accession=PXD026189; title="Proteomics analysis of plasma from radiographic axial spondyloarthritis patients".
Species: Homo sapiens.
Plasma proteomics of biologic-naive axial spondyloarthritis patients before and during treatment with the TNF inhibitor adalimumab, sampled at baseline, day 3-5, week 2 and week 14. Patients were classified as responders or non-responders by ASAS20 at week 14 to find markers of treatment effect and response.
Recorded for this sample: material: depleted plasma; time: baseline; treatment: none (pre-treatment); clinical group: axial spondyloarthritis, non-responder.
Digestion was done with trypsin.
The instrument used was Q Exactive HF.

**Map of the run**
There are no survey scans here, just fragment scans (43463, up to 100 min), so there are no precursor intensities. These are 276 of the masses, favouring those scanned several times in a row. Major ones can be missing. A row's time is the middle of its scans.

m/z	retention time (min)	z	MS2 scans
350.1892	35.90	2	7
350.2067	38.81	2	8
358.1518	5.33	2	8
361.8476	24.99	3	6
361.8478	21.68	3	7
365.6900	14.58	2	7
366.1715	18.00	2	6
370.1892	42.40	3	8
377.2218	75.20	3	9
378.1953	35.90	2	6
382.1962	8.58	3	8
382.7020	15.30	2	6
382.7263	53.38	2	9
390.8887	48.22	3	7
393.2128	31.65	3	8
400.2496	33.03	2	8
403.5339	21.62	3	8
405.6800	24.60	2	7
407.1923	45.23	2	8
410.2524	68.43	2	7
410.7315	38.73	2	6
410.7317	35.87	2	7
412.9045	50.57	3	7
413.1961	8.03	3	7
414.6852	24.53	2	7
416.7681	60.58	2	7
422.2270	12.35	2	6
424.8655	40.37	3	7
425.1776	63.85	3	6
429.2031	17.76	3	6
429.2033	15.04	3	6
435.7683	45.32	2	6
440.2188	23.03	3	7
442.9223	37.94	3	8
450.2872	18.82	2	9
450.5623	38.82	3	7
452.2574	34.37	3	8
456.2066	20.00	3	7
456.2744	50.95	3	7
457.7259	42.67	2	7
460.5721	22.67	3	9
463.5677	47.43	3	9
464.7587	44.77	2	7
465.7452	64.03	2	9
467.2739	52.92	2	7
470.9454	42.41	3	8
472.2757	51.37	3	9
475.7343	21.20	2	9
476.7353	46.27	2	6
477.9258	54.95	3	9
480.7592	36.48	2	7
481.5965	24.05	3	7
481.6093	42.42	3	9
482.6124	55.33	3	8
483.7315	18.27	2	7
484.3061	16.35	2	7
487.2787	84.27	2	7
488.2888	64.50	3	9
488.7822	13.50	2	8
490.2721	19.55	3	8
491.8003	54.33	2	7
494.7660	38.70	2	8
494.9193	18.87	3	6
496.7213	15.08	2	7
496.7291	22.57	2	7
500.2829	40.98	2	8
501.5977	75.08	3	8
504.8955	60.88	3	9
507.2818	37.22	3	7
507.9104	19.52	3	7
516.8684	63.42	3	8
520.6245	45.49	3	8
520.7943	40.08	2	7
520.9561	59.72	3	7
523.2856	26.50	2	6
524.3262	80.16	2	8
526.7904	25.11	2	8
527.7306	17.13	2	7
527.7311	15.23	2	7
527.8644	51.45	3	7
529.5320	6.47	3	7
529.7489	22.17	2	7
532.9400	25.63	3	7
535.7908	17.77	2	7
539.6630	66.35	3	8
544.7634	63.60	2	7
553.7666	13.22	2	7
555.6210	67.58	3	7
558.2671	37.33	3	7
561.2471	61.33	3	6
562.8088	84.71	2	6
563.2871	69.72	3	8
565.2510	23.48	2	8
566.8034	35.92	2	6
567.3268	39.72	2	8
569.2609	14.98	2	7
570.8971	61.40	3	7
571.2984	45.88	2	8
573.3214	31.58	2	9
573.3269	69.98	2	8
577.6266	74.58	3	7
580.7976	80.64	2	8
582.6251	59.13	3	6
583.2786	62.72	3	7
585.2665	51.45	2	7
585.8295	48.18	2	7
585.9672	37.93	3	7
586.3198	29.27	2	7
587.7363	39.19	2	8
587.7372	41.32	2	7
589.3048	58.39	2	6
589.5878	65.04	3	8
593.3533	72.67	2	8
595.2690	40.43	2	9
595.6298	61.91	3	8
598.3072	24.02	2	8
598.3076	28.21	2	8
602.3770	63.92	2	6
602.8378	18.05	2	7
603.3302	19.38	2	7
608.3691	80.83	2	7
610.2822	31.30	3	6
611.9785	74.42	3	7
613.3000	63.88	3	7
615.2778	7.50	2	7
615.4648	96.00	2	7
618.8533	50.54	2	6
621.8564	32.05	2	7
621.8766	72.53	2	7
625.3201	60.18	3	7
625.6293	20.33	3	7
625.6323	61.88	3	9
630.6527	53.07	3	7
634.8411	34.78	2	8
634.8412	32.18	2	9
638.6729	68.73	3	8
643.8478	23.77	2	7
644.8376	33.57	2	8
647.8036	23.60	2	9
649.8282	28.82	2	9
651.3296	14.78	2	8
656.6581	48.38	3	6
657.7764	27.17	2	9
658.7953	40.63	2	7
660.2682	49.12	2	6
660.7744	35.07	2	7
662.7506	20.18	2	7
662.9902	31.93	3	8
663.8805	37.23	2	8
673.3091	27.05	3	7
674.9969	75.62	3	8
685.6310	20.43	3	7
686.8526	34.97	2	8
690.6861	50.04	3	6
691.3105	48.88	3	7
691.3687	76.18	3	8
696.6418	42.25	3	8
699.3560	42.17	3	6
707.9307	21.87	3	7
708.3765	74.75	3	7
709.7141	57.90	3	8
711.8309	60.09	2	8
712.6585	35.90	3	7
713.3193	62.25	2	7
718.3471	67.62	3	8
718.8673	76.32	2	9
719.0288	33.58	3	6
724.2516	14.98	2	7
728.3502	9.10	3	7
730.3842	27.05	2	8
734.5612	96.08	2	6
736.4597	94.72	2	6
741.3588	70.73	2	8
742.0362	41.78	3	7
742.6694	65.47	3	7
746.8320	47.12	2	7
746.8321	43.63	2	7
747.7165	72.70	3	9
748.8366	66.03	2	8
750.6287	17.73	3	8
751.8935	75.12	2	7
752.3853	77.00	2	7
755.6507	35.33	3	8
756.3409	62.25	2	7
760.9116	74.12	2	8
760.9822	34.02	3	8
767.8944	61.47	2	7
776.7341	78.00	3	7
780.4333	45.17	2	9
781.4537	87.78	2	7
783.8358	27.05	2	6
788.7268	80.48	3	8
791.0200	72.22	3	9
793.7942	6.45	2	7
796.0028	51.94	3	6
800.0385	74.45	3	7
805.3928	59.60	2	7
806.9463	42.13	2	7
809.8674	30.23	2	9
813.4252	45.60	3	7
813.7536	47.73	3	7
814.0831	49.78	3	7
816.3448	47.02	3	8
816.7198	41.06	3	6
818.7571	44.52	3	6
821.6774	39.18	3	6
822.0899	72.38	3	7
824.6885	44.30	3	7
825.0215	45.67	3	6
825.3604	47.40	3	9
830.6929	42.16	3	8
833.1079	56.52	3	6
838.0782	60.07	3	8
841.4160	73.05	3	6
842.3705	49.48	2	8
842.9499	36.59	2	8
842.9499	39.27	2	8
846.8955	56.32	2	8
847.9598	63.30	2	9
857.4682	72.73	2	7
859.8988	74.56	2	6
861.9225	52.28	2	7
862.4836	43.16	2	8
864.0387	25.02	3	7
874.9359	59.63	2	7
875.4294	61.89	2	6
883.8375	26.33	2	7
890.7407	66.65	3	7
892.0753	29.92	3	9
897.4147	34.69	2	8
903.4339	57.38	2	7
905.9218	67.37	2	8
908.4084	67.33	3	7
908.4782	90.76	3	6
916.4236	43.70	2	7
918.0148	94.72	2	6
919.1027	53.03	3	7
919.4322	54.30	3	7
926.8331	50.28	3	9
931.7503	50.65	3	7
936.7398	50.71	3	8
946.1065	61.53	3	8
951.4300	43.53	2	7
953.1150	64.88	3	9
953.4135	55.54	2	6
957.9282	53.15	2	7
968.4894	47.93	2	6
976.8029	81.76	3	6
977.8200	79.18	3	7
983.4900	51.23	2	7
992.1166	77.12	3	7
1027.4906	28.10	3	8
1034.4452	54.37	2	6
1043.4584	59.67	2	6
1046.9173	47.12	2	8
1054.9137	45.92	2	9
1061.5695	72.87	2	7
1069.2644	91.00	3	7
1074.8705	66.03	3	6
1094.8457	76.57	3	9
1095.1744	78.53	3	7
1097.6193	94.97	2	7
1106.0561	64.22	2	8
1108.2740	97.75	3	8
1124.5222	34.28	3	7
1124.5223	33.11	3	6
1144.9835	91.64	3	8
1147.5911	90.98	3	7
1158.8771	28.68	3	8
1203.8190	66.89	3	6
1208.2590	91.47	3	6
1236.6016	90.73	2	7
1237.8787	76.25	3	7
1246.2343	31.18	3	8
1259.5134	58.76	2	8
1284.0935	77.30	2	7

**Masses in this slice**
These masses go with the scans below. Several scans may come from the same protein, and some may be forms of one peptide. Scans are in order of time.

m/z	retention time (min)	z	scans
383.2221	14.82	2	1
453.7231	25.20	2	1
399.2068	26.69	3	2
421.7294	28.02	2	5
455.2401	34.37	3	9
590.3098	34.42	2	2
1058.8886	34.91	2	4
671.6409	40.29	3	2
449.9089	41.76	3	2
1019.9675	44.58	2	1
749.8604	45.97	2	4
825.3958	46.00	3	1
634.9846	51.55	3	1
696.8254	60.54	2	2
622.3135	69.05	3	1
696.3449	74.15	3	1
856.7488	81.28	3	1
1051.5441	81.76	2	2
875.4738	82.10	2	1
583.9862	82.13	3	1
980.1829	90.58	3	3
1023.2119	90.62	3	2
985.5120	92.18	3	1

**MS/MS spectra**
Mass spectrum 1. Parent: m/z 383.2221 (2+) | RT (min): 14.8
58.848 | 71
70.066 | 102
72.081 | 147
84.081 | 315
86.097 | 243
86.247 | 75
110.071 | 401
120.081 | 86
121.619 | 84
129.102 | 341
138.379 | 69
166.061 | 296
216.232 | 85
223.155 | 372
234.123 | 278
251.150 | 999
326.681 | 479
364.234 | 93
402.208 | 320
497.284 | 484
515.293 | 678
Identified fragments: y5 (515.293); y6^2 (326.681); b2 (251.150); y5-18 (497.284); a2 (223.155); imm P (70.066); imm L/I (86.097); imm H (110.071)
Sequences that fit:
- IHTAPAR [fairly high]
Protein: Phosphatidylserine decarboxylase proenzyme, mitochondrial (PISD, Q9UG56)

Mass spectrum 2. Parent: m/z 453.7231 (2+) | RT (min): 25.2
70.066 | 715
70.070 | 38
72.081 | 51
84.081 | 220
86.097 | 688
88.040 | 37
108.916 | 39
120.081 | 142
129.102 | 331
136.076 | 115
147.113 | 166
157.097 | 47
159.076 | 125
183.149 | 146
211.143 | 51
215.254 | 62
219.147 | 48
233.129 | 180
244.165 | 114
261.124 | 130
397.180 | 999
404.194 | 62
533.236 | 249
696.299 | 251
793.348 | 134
Identified fragments: y1 (147.113); y2 (244.165); y3 (404.194); y4 (533.236); y5 (696.299); y6 (793.348); y6^2 (397.180); b2 (211.143); y1-18 (129.102); a2 (183.149); internal PY-28 (233.129); internal PY (261.124); imm P (70.066); imm K-17 (84.081); imm L/I (86.097); imm Y (136.076)
Sequences that fit:
- LPYQ[Deamidated]C[Carbamidomethyl]PK [high]
Protein: Complement factor I (CFI, P05156)

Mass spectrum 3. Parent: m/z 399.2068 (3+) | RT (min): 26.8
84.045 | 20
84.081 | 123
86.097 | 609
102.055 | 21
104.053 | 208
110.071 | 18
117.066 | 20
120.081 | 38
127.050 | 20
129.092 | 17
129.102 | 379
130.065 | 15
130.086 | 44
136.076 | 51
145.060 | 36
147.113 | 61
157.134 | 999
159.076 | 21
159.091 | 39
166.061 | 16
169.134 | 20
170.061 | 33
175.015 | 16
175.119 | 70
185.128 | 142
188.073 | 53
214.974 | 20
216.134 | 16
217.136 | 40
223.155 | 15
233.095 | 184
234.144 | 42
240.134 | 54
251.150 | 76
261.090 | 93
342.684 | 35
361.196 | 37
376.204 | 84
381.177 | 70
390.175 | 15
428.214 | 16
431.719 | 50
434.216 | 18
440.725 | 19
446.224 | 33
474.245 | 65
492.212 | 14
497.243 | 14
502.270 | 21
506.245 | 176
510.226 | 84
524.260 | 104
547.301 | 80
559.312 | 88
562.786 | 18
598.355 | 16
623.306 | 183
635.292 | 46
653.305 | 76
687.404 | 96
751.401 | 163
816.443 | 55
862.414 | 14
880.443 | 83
Identified fragments: y1 (147.113); y2 (234.144); y3 (381.177); y4 (510.226); y5 (623.306); y6 (751.401); y6^2 (376.204); y7 (880.443); y7^2 (440.725); y8^2 (506.245); y9^2 (562.786); b2 (185.128); y1-18 (129.102); y1-17 (130.086); y2-18 (216.134); y4-64 (446.224); y4-18 (492.212); y5-64 (559.312); y6-64 (687.404); y7-64 (816.443); y7-18^2 (431.719); y8-64^2 (474.245); y8-18^2 (497.243); a2 (157.134); internal ME-28 (233.095); internal ME (261.090); internal IMEK (502.270); imm E-18 (84.045); imm K-17 (84.081); imm L/I (86.097); imm E (102.055); imm M (104.053)
Sequences that fit:
- AIMEKLEM[Oxidation]SK [high]
Protein: Plasma protease C1 inhibitor (SERPING1, P05155)

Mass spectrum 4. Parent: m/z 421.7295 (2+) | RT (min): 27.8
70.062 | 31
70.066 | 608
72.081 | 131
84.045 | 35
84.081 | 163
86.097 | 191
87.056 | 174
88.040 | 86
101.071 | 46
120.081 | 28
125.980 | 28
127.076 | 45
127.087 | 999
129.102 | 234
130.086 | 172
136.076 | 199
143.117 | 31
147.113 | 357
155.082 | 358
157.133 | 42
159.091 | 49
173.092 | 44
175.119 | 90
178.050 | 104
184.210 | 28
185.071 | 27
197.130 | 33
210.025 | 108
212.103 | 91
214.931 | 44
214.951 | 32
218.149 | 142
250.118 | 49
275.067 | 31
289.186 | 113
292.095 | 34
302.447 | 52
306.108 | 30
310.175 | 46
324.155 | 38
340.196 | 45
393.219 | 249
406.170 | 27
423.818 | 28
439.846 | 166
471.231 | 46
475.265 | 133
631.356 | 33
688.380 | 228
Identified fragments: y1 (147.113); y2 (218.149); y3 (289.186); y4 (475.265); y6 (631.356); y7 (688.380); y8^2 (393.219); b2 (155.082); b3 (212.103); y1-18 (129.102); y1-17 (130.086); a2 (127.087); imm P (70.066); imm V (72.081); imm K-17 (84.081); imm W (159.091)
Sequences that fit:
- GPGGVWAAK [high]
Protein: Serum amyloid A-4 protein (SAA4, P35542)

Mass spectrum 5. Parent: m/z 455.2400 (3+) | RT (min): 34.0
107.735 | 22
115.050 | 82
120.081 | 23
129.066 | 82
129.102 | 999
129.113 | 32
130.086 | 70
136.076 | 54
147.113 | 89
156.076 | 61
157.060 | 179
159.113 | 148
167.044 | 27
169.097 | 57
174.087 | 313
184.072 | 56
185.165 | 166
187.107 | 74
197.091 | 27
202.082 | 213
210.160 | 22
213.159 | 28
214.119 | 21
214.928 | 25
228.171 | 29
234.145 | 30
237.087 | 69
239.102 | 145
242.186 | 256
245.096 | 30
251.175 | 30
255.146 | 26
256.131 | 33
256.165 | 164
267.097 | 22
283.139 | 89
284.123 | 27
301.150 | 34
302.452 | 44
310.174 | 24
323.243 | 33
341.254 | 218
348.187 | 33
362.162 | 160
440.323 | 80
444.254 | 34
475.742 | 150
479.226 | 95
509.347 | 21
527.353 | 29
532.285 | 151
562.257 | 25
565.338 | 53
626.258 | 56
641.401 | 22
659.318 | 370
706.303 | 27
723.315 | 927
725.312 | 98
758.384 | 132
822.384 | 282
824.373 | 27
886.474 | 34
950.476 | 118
Identified fragments: y1 (147.113); y2 (234.145); y3 (348.187); y4 (479.226); y5 (626.258); y6 (723.315); y6^2 (362.162); y7 (822.384); y8 (950.476); y8^2 (475.742); y9^2 (532.285); b2 (202.082); b3 (301.150); b6 (641.401); y1-18 (129.102); y1-17 (130.086); y6-64 (659.318); y7-64 (758.384); b2-18 (184.072); b3-18 (283.139); b3-17 (284.123); a2 (174.087); internal SV-28 (159.113); internal SV-18 (169.097); internal VI-28 (185.165); internal SV (187.107); internal VI (213.159); internal KV (228.171); internal IK (242.186); internal PM[Oxidation] (245.096); internal VIK (341.254); internal VIKV (440.323)
Sequences that fit:
- NSVIKVPM[Oxidation]MNSK [fairly high]
- NSVIKVPMM[Oxidation]NSK [very low]
The fragments leave the site open.
Protein: Plasma protease C1 inhibitor (SERPING1, P05155)

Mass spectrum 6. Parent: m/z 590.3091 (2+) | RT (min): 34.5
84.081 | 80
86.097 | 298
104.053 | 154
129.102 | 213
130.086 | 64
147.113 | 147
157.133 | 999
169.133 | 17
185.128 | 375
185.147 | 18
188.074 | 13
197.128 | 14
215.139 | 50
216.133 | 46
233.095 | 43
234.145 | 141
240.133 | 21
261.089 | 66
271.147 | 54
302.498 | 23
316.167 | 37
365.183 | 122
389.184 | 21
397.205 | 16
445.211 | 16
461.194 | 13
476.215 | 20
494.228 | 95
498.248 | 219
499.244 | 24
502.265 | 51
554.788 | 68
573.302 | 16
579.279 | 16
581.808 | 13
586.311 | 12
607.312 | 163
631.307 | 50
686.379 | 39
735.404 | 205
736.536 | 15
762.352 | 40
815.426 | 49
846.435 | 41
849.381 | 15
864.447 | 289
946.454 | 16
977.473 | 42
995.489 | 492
Against scan 3, the neutral mass is about 15.99 Da lighter. Shared peaks include scan 3's b2, y1 and y2. Shifted by that mass: scan 3's y3 to 365.183, y4 to 494.228, y5 to 607.312, y6 to 735.404, y7 to 864.447.
Identified fragments: y1 (147.113); y2 (234.145); y3 (365.183); y4 (494.228); y5 (607.312); y6 (735.404); y7 (864.447); y8 (995.489); y8^2 (498.248); y9^2 (554.788); b2 (185.128); b3 (316.167); b4 (445.211); b5 (573.302); b7 (815.426); y1-18 (129.102); y1-17 (130.086); y2-18 (216.133); y4-18 (476.215); y7-18 (846.435); y8-18 (977.473); a2 (157.133); internal ME-28 (233.095); internal ME (261.089); internal MEK (389.184); internal IMEK (502.265); imm K-17 (84.081); imm L/I (86.097); imm M (104.053)
Sequences that fit:
- AIMEKLEMSK [high]
Protein: Plasma protease C1 inhibitor (SERPING1, P05155)

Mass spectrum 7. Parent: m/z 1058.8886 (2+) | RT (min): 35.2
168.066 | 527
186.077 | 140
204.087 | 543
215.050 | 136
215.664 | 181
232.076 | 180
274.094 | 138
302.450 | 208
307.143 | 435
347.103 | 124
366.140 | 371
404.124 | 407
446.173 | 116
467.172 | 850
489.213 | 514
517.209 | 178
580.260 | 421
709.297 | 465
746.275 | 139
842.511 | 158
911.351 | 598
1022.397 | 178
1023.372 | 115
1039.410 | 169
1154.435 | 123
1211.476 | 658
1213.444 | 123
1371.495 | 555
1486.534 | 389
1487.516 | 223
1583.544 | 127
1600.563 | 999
Identified fragments: y2 (307.143); y3 (467.172); y4 (580.260); y5 (709.297); y7 (911.351); y8 (1039.410); y9 (1154.435); y10 (1211.476); y11 (1371.495); y12 (1486.534); y13 (1600.563); y17^2 (1023.372); b2 (232.076); b3 (347.103); b4 (404.124); b5 (517.209); b7 (746.275); y8-17 (1022.397); y13-17 (1583.544); a5 (489.213); internal C[Carbamidomethyl]DGI (446.173)
Sequences that fit:
- AC[Carbamidomethyl]DGINDC[Carbamidomethyl]GDQSDELC[Carbamidomethyl]C[Carbamidomethyl]K [high]
Protein: Complement factor I (CFI, P05156)

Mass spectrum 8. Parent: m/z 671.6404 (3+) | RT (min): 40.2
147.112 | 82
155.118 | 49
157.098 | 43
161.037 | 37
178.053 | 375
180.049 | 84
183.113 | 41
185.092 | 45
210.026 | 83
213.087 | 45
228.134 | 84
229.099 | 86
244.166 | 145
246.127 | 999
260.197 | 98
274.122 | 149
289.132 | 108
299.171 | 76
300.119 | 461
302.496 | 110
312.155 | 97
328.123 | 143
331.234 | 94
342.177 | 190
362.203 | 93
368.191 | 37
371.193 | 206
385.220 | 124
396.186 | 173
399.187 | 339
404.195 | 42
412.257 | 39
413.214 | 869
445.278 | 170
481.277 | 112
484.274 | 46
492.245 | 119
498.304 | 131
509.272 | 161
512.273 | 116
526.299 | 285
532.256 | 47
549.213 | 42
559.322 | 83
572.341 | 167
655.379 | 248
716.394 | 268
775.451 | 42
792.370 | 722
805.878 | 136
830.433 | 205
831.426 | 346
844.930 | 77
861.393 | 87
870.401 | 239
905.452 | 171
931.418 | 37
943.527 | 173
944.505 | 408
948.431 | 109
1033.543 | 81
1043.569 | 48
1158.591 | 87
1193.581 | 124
Against scan 2, the neutral mass is about 1106.47 Da heavier. Shared peaks include that scan's y1, y2 and y3.
Identified fragments: y1 (147.112); y2 (244.166); y3 (404.195); y4 (532.256); y6 (792.370); y7 (905.452); y8 (1033.543); y9 (1193.581); y13^2 (805.878); y14^2 (870.401); b2 (274.122); y14-18^2 (861.393); a2 (246.127); internal PYQC[Carbamidomethyl] (549.213)
Sequences that fit:
- C[Carbamidomethyl]IEGTC[Carbamidomethyl]VC[Carbamidomethyl]KLPYQC[Carbamidomethyl]PK [high]
Protein: Complement factor I (CFI, P05156)

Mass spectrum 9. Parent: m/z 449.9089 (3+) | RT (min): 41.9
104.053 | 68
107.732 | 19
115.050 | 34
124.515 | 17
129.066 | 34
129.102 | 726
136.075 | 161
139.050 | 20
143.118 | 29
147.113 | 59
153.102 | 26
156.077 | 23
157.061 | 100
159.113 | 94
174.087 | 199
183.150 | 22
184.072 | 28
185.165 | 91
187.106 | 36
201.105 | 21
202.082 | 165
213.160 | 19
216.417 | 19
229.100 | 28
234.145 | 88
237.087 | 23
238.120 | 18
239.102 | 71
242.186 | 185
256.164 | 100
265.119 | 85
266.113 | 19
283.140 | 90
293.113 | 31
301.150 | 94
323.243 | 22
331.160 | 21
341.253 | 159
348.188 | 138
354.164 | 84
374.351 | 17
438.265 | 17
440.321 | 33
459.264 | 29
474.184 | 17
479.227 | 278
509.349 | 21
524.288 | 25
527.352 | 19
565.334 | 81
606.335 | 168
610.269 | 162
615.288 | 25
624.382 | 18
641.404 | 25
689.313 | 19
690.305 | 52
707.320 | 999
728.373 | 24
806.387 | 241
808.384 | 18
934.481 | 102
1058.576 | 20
Relative to scan 5, this peptide measures about 15.99 Da lighter. The peaks in common include scan 5's b2, b3, y1, y2, y3 and y4. Shifted by that mass, divided by the ion's charge: that scan's y5 to 610.269, y6 to 707.320, y6^2 to 354.164, y7 to 806.387, y8 to 934.481.
Identified fragments: y1 (147.113); y2 (234.145); y3 (348.188); y4 (479.227); y5 (610.269); y6 (707.320); y6^2 (354.164); y7 (806.387); y8 (934.481); y9^2 (524.288); b2 (202.082); b3 (301.150); y1-18 (129.102); y3-17 (331.160); y6-18 (689.313); b2-18 (184.072); b3-18 (283.140); a2 (174.087); internal SV-28 (159.113); internal VI-28 (185.165); internal SV (187.106); internal PM-28 (201.105); internal VI (213.160); internal PM (229.100); internal IK (242.186); internal VIK (341.253); internal VIKV (440.321); internal PMMN (474.184); imm M (104.053)
Sequences that fit:
- NSVIKVPMMNSK [high]
Protein: Plasma protease C1 inhibitor (SERPING1, P05155)

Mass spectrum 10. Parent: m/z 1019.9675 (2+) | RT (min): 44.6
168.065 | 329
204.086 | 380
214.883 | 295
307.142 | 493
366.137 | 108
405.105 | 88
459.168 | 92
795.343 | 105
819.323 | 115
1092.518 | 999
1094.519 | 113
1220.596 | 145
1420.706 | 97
Identified fragments: y2 (307.142); y7 (795.343); y10 (1092.518); y11 (1220.596); y13 (1420.706); b4 (459.168); b7 (819.323); internal DEC[Carbamidomethyl] (405.105)
Sequences that fit:
- DVDEC[Carbamidomethyl]SLKPSIC[Carbamidomethyl]GTAVC[Carbamidomethyl]K [fairly high]
Protein: Vitamin K-dependent protein S (PROS1, P07225)

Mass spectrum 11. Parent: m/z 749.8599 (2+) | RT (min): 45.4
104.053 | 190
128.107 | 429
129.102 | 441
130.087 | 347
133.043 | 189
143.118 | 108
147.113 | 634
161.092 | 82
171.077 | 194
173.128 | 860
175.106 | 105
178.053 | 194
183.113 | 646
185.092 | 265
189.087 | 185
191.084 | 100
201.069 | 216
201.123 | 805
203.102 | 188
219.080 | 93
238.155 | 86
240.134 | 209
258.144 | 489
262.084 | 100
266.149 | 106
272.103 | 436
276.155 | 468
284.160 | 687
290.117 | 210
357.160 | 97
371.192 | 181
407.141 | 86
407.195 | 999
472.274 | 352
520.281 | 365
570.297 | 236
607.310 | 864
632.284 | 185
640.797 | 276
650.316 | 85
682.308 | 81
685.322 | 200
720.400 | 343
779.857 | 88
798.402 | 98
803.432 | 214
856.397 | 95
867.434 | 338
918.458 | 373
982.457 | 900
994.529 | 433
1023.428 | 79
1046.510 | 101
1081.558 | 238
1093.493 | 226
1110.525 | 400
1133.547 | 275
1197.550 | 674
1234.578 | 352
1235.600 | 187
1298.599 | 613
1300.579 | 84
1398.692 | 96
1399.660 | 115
Identified fragments: y1 (147.113); y2 (276.155); y3 (407.195); y4 (520.281); y5 (607.310); y6 (720.400); y7 (867.434); y8 (982.457); y9 (1110.525); y10 (1197.550); y11 (1298.599); y12 (1399.660); b2 (201.123); b6 (632.284); y1-18 (129.102); y1-17 (130.087); y2-18 (258.144); y7-64 (803.432); y8-64 (918.458); y9-17 (1093.493); y10-64 (1133.547); y11-18^2 (640.797); b2-18 (183.113); b3-18 (284.160); b4-18 (371.192); a2 (173.128); internal TS-28 (161.092); internal TS-18 (171.077); internal TT-28 (175.106); internal TT-18 (185.092); internal TS (189.087); internal TT (203.102); imm M (104.053)
Sequences that fit:
- VTTSQDM[Oxidation]LSIMEK [high]
Protein: Plasma protease C1 inhibitor (SERPING1, P05155)
Probably co-isolated: MSAVEGIC[Carbamidomethyl]TSESPVIDHQGTK, charge 3, m/z 749.35; its peaks: b2 (219.080); b3 (290.117); y5 (570.297); y6 (685.322); y9 (994.529); y10 (1081.558); y13 (1398.692)

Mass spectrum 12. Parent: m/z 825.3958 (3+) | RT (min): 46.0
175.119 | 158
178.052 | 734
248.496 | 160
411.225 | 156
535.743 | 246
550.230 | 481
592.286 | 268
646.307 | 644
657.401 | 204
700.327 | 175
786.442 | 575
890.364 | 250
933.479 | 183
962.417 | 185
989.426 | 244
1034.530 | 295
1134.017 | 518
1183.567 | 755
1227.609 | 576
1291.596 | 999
Identified fragments: y1 (175.119); y6 (657.401); y7 (786.442); y8 (933.479); y9 (1034.530); y11 (1291.596); y11^2 (646.307); b9^2 (535.743); b10 (1183.567); b10^2 (592.286); y11-64 (1227.609)
Sequences that fit:
- M[Oxidation]STHARPIC[Carbamidomethyl]LPC[Carbamidomethyl]TM[Oxidation]EANLALR [fairly high]
Protein: Complement C2 (C2, P06681)

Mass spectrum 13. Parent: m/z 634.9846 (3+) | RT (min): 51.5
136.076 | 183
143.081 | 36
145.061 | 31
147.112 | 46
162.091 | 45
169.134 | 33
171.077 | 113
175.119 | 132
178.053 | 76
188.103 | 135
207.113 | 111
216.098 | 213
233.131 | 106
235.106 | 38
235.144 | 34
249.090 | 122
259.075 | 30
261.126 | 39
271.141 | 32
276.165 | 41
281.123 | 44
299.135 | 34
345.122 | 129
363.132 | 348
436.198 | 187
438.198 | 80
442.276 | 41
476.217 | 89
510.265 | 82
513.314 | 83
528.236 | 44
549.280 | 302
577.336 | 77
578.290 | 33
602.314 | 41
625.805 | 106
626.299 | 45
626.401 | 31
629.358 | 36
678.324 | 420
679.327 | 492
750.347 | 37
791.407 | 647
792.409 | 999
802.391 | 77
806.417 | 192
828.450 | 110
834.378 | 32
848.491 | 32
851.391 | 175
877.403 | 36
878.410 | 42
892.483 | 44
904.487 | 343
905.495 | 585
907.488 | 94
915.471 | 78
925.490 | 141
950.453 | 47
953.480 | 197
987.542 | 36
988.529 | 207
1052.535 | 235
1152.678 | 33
Identified fragments: y1 (147.112); y5 (578.290); y7 (750.347); y8 (851.391); y9 (950.453); b8 (806.417); b9 (953.480); b10 (1052.535); b12-18^2 (625.805); b12-17^2 (626.299); a9 (925.490); imm Y (136.076)
Sequences that fit:
- FRLTGSSGFVTDGPGNYK [fairly high]
Protein: Attractin (ATRN, O75882)

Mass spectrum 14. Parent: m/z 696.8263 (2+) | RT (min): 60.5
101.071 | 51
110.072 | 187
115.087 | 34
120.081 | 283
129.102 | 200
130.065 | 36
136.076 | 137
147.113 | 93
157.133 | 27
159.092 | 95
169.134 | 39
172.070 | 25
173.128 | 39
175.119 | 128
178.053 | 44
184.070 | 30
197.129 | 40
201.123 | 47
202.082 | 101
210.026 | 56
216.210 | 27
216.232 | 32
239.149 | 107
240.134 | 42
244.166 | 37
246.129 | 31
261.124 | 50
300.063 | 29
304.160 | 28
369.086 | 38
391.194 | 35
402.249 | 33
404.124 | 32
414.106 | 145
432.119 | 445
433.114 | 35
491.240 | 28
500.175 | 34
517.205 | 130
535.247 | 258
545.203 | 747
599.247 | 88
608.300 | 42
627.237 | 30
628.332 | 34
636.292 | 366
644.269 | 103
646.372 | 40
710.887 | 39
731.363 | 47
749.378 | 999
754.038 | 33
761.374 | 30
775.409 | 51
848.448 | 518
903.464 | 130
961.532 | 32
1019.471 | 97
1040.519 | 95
Identified fragments: y1 (175.119); y2 (304.160); y3 (391.194); y5 (535.247); y6 (636.292); y7 (749.378); y8 (848.448); y9 (961.532); b4 (432.119); b5 (545.203); b6 (644.269); y7-18 (731.363); y12-17^2 (608.300); b4-18 (414.106); b6-17 (627.237); a4 (404.124); a5 (517.205)
Sequences that fit:
- C[Carbamidomethyl]SSN[Ammonia-loss]LVLTGSSER [low]
Protein: Complement C2 (C2, P06681), if the peptide is right

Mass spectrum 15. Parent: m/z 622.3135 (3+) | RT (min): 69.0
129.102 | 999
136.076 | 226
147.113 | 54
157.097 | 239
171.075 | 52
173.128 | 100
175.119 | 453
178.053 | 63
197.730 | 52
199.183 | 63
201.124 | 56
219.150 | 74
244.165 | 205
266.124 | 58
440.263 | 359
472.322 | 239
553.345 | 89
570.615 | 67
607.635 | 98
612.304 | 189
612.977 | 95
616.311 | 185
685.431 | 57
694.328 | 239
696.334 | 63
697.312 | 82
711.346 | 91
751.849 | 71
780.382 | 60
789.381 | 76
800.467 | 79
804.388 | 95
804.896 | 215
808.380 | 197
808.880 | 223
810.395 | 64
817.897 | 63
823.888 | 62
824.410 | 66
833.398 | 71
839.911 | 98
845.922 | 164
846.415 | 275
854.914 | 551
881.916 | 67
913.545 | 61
Identified fragments: y1 (175.119); y4 (472.322); y12^2 (711.346); y14^2 (804.388); y15^2 (854.914); b2 (157.097); b13^2 (697.312); b15^2 (789.381); b16^2 (845.922); y15-17^2 (846.415); b12-17^2 (612.304); a2 (129.102); precursor-18^3 (616.311); internal VT-28 (173.128); internal VT (201.124)
Sequences that fit:
- GVTSVSQIFHSPDLAIR, carrying a calcium ion in place of two protons (+37.947 Da) at an undetermined site [low]
Protein: Plasma protease C1 inhibitor (SERPING1, P05155), if the peptide is right

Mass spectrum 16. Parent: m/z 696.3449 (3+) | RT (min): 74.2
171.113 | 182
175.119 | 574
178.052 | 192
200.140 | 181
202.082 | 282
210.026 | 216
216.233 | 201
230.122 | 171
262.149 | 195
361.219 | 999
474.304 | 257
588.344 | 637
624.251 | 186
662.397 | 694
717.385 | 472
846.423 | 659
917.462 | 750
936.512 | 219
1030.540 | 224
Identified fragments: y1 (175.119); y3 (361.219); y4 (474.304); y6 (717.385); y15^2 (917.462)
Sequences that fit:
- DHNFFVFLEYGQDLSVR picked at isotope +1 [low]
Protein: Sorting nexin-32 (SNX32, Q86XE0), if the peptide is right

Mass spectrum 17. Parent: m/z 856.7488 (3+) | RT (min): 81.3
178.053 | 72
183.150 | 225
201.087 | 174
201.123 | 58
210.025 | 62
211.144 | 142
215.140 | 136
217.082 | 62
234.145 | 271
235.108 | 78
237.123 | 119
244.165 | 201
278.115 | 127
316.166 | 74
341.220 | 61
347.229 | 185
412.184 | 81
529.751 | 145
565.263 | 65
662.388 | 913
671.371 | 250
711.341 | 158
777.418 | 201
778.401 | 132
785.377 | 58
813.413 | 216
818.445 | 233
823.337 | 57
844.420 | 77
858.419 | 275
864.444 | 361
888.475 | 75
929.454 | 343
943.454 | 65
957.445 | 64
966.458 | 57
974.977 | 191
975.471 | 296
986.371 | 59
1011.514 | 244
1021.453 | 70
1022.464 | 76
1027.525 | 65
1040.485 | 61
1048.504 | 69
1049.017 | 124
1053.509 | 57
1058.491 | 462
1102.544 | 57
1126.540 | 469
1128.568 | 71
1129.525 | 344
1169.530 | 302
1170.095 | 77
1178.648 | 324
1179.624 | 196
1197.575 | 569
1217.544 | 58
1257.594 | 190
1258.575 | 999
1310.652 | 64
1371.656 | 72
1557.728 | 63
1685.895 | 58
Identified fragments: y2 (234.145); y3 (347.229); y6 (662.388); y7 (777.418); y8 (864.444); y9 (1011.514); y10 (1126.540); y11 (1197.575); y12 (1310.652); b5 (711.341); b6 (858.419); b7 (929.454); b8 (1058.491); b8^2 (529.751); b9 (1129.525); b9^2 (565.263); b10 (1258.575); b11 (1371.656); b13 (1557.728); b8-18 (1040.485); internal AE (201.087); internal IS (201.123); internal FS (235.108); internal PAF (316.166)
Sequences that fit:
- VREYYFAEAQ[Deamidated]IADFSDPAFISK [high]
Protein: Heparin cofactor 2 (SERPIND1, P05546)

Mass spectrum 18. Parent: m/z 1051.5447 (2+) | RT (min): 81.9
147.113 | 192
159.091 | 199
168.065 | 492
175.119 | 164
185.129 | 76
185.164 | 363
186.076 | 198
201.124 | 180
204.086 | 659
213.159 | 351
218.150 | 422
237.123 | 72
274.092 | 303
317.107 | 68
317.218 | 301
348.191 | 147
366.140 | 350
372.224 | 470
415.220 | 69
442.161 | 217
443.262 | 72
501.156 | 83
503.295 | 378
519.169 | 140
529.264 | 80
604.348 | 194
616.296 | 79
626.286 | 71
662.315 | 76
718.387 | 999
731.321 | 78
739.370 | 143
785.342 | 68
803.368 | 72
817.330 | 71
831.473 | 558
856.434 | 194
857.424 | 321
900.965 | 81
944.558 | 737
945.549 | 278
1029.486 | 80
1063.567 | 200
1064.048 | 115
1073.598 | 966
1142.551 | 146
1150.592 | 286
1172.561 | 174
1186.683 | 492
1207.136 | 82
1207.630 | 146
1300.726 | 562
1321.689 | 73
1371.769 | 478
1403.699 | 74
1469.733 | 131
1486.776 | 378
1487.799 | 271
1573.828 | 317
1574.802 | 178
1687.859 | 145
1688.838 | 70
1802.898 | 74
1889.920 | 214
Identified fragments: y1 (147.113); y2 (218.150); y3 (317.218); y4 (503.295); y5 (604.348); y6 (718.387); y7 (831.473); y8 (944.558); y9 (1073.598); y10 (1186.683); y11 (1300.726); y12 (1371.769); y13 (1486.776); y14 (1573.828); y15 (1687.859); y16 (1802.898); y17 (1889.920); b2 (213.159); b4 (415.220); b5 (529.264); b6 (616.296); b7 (731.321); b10 (1029.486); y2-17 (201.124); b8-17 (785.342); a2 (185.164); internal SN[Deamidated]N (317.107); imm W (159.091)
Sequences that fit:
- VLSN[Deamidated]NSDANLELINTWVAK [fairly high]
Protein: Plasma protease C1 inhibitor (SERPING1, P05155)

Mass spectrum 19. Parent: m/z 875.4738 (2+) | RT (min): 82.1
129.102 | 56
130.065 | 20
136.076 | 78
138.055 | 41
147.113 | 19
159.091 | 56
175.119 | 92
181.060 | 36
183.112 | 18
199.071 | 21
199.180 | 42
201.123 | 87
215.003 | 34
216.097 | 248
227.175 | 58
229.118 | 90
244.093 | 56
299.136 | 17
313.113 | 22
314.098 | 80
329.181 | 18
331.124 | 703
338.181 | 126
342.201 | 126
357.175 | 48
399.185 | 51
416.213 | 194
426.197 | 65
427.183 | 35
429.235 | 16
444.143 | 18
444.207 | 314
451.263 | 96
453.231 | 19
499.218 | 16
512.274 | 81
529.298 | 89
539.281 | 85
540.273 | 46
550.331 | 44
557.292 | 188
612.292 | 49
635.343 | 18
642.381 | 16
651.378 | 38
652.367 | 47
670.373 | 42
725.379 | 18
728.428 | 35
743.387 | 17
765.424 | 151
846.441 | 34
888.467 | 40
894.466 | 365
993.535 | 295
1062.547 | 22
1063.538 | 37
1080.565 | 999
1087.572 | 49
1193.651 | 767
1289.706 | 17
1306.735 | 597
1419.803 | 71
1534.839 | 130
Identified fragments: y1 (175.119); y2 (338.181); y3 (451.263); y4 (550.331); y5 (651.378); y6 (765.424); y7 (894.466); y8 (993.535); y9 (1080.565); y10 (1193.651); y11 (1306.735); y12 (1419.803); y13 (1534.839); b2 (216.097); b3 (331.124); b4 (444.207); b5 (557.292); b6 (670.373); y9-18 (1062.547); y9-17 (1063.538); y11-17 (1289.706); b2-17 (199.071); b3-18 (313.113); b3-17 (314.098); b4-18 (426.197); b4-17 (427.183); b5-18 (539.281); b6-18 (652.367); a4 (416.213); a5 (529.298); a6 (642.381); internal LS-18 (183.112); internal IL-28 (199.180); internal LS (201.123); internal IL (227.175); internal DI (229.118); internal QD (244.093); internal DIL (342.201); internal QDI (357.175); internal LSVE (429.235); imm Y (136.076)
Sequences that fit:
- SQDILLSVENTVIYR [high]
Protein: Vitamin K-dependent protein S (PROS1, P07225)

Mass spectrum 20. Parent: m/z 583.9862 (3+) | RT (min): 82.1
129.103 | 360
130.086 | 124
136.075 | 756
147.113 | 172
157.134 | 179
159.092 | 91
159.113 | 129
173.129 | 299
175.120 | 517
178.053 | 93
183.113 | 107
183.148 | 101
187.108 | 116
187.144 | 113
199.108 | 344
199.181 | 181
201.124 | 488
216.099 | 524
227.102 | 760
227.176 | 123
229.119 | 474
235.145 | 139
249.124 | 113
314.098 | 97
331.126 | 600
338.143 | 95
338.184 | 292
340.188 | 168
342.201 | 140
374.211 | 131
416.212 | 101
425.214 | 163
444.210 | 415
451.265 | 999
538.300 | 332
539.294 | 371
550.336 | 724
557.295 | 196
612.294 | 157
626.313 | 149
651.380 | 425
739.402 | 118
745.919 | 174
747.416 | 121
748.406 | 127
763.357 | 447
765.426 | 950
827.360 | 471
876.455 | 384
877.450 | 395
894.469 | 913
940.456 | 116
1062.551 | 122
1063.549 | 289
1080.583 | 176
Same neutral mass as scan 19, in a different charge state and at about the same time. The peaks in common include that scan's y1, y2, y3, y4, y5, y6, y7 and y9.
Identified fragments: y1 (175.120); y2 (338.184); y3 (451.265); y4 (550.336); y5 (651.380); y6 (765.426); y7 (894.469); y9 (1080.583); b2 (216.099); b3 (331.126); b4 (444.210); b5 (557.295); y6-18 (747.416); y6-17 (748.406); y6-18^2 (374.211); y7-18 (876.455); y7-17 (877.450); y9-18 (1062.551); y9-17 (1063.549); b3-17 (314.098); b7-18 (739.402); a4 (416.212); internal SV-28 (159.113); internal LS-28 (173.129); internal LS-18 (183.113); internal SV (187.108); internal IL-28 (199.181); internal LS (201.124); internal IL (227.176); internal DI (229.119); internal DIL (342.201); imm Y (136.075)
Sequences that fit:
- SQDILLSVENTVIYR [high]
Protein: Vitamin K-dependent protein S (PROS1, P07225)

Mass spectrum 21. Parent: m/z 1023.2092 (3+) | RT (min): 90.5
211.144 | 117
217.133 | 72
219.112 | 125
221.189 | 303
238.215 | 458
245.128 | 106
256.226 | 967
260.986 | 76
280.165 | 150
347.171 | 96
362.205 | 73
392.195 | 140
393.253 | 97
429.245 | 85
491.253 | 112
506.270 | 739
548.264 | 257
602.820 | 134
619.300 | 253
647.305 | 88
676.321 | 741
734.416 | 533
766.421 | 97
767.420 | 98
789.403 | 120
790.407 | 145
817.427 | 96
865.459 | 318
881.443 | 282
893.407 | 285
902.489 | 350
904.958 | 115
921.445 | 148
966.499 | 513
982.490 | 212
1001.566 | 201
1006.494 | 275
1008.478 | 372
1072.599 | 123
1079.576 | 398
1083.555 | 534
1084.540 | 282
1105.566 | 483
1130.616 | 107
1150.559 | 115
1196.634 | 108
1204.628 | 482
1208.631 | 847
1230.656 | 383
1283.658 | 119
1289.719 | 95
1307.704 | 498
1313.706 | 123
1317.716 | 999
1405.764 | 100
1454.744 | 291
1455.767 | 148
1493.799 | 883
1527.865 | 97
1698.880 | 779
Identified fragments: y3 (362.205); y5 (548.264); y6 (619.300); y7 (676.321); y8 (789.403); y9 (902.489); y10 (1001.566); y12 (1230.656); b8 (921.445); b9 (1008.478); b2-17 (211.144); y8 M+1 (790.407)
Sequences that fit:
- KVETNMAFSPFSIASLLTQVLLGAGENTK picked at isotope +1 [medium]
Protein: Plasma protease C1 inhibitor (SERPING1, P05155), if the peptide is right

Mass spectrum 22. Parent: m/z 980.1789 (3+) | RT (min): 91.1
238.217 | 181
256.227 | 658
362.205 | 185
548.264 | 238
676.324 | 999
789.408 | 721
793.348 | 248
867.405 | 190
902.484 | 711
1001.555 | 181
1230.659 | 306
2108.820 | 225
Identified fragments: y3 (362.205); y5 (548.264); y7 (676.324); y8 (789.408); y9 (902.484); y10 (1001.555); y12 (1230.659); b7 (793.348)
Sequences that fit:
- VETNMAFSPFSIASLLTQVLLGAGENTK [fairly high]
Protein: Plasma protease C1 inhibitor (SERPING1, P05155)

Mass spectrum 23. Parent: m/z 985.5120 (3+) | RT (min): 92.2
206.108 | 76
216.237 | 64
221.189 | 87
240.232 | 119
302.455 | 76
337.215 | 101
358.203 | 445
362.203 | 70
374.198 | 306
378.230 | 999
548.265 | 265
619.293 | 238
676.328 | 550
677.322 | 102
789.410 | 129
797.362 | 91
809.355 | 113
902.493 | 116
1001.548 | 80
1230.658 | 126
Against scan 22, this peptide measures about 16.00 Da heavier. The peaks in common include scan 22's y3, y5, y7, y8, y9, y10 and y12. Moved by the same mass: scan 22's b7 to 809.355.
Identified fragments: y3 (362.203); y5 (548.265); y6 (619.293); y7 (676.328); y8 (789.410); y9 (902.493); y10 (1001.548); y12 (1230.658); b7 (809.355)
Sequences that fit:
- VETNM[Oxidation]AFSPFSIASLLTQVLLGAGENTK [fairly high]
Protein: Plasma protease C1 inhibitor (SERPING1, P05155)

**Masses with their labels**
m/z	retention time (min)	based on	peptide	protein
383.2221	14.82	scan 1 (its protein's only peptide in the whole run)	IHTAPAR	PISD (rests on one peptide)
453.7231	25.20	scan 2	LPYQ[Deamidated]C[Carbamidomethyl]PK	CFI
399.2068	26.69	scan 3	AIMEKLEM[Oxidation]SK	SERPING1
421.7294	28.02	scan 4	GPGGVWAAK	SAA4
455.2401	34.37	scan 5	NSVIKVPM[Oxidation]MNSK (site uncertain)	SERPING1
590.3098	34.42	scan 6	AIMEKLEMSK	SERPING1
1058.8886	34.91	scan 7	AC[Carbamidomethyl]DGINDC[Carbamidomethyl]GDQSDELC[Carbamidomethyl]C[Carbamidomethyl]K	CFI
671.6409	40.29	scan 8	C[Carbamidomethyl]IEGTC[Carbamidomethyl]VC[Carbamidomethyl]KLPYQC[Carbamidomethyl]PK	CFI
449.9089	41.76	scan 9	NSVIKVPMMNSK	SERPING1
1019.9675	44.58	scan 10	DVDEC[Carbamidomethyl]SLKPSIC[Carbamidomethyl]GTAVC[Carbamidomethyl]K	PROS1
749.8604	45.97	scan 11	VTTSQDM[Oxidation]LSIMEK	SERPING1
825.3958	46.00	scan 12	M[Oxidation]STHARPIC[Carbamidomethyl]LPC[Carbamidomethyl]TM[Oxidation]EANLALR	C2
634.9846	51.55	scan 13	FRLTGSSGFVTDGPGNYK	ATRN
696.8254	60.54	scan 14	C[Carbamidomethyl]SSN[Ammonia-loss]LVLTGSSER (only a guess)	C2, if the peptide is right
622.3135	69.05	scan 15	GVTSVSQIFHSPDLAIR, carrying a calcium ion in place of two protons (+37.947 Da) at an undetermined site (only a guess)	SERPING1, if the peptide is right
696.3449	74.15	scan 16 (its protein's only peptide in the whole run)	DHNFFVFLEYGQDLSVR picked at isotope +1 (only a guess)	SNX32, if the peptide is right (rests on one peptide)
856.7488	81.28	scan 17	VREYYFAEAQ[Deamidated]IADFSDPAFISK	SERPIND1
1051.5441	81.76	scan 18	VLSN[Deamidated]NSDANLELINTWVAK	SERPING1
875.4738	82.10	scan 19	SQDILLSVENTVIYR	PROS1
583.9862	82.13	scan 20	SQDILLSVENTVIYR	PROS1
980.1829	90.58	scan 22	VETNMAFSPFSIASLLTQVLLGAGENTK	SERPING1
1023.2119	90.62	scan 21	KVETNMAFSPFSIASLLTQVLLGAGENTK picked at isotope +1 (uncertain)	SERPING1, if the peptide is right
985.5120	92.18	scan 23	VETNM[Oxidation]AFSPFSIASLLTQVLLGAGENTK	SERPING1

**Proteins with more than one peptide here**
- Scans 2, 7 and 8: 3 peptides of Complement factor I (CFI, P05156). These scans cover residues 54-69 and 240-257 of its 583 residues.
- Scans 3, 5, 6, 9, 11, 18, 22 and 23: 5 peptides of Plasma protease C1 inhibitor (SERPING1, P05155). These scans cover residues 163-190, 250-268, 317-328, 381-390 and 403-415 of its 500 residues. Scans 15 and 21 may belong here too.
- Scans 10, 19 and 20: 2 peptides of Vitamin K-dependent protein S (PROS1, P07225). These scans cover residues 201-218 and 547-561 of its 676 residues.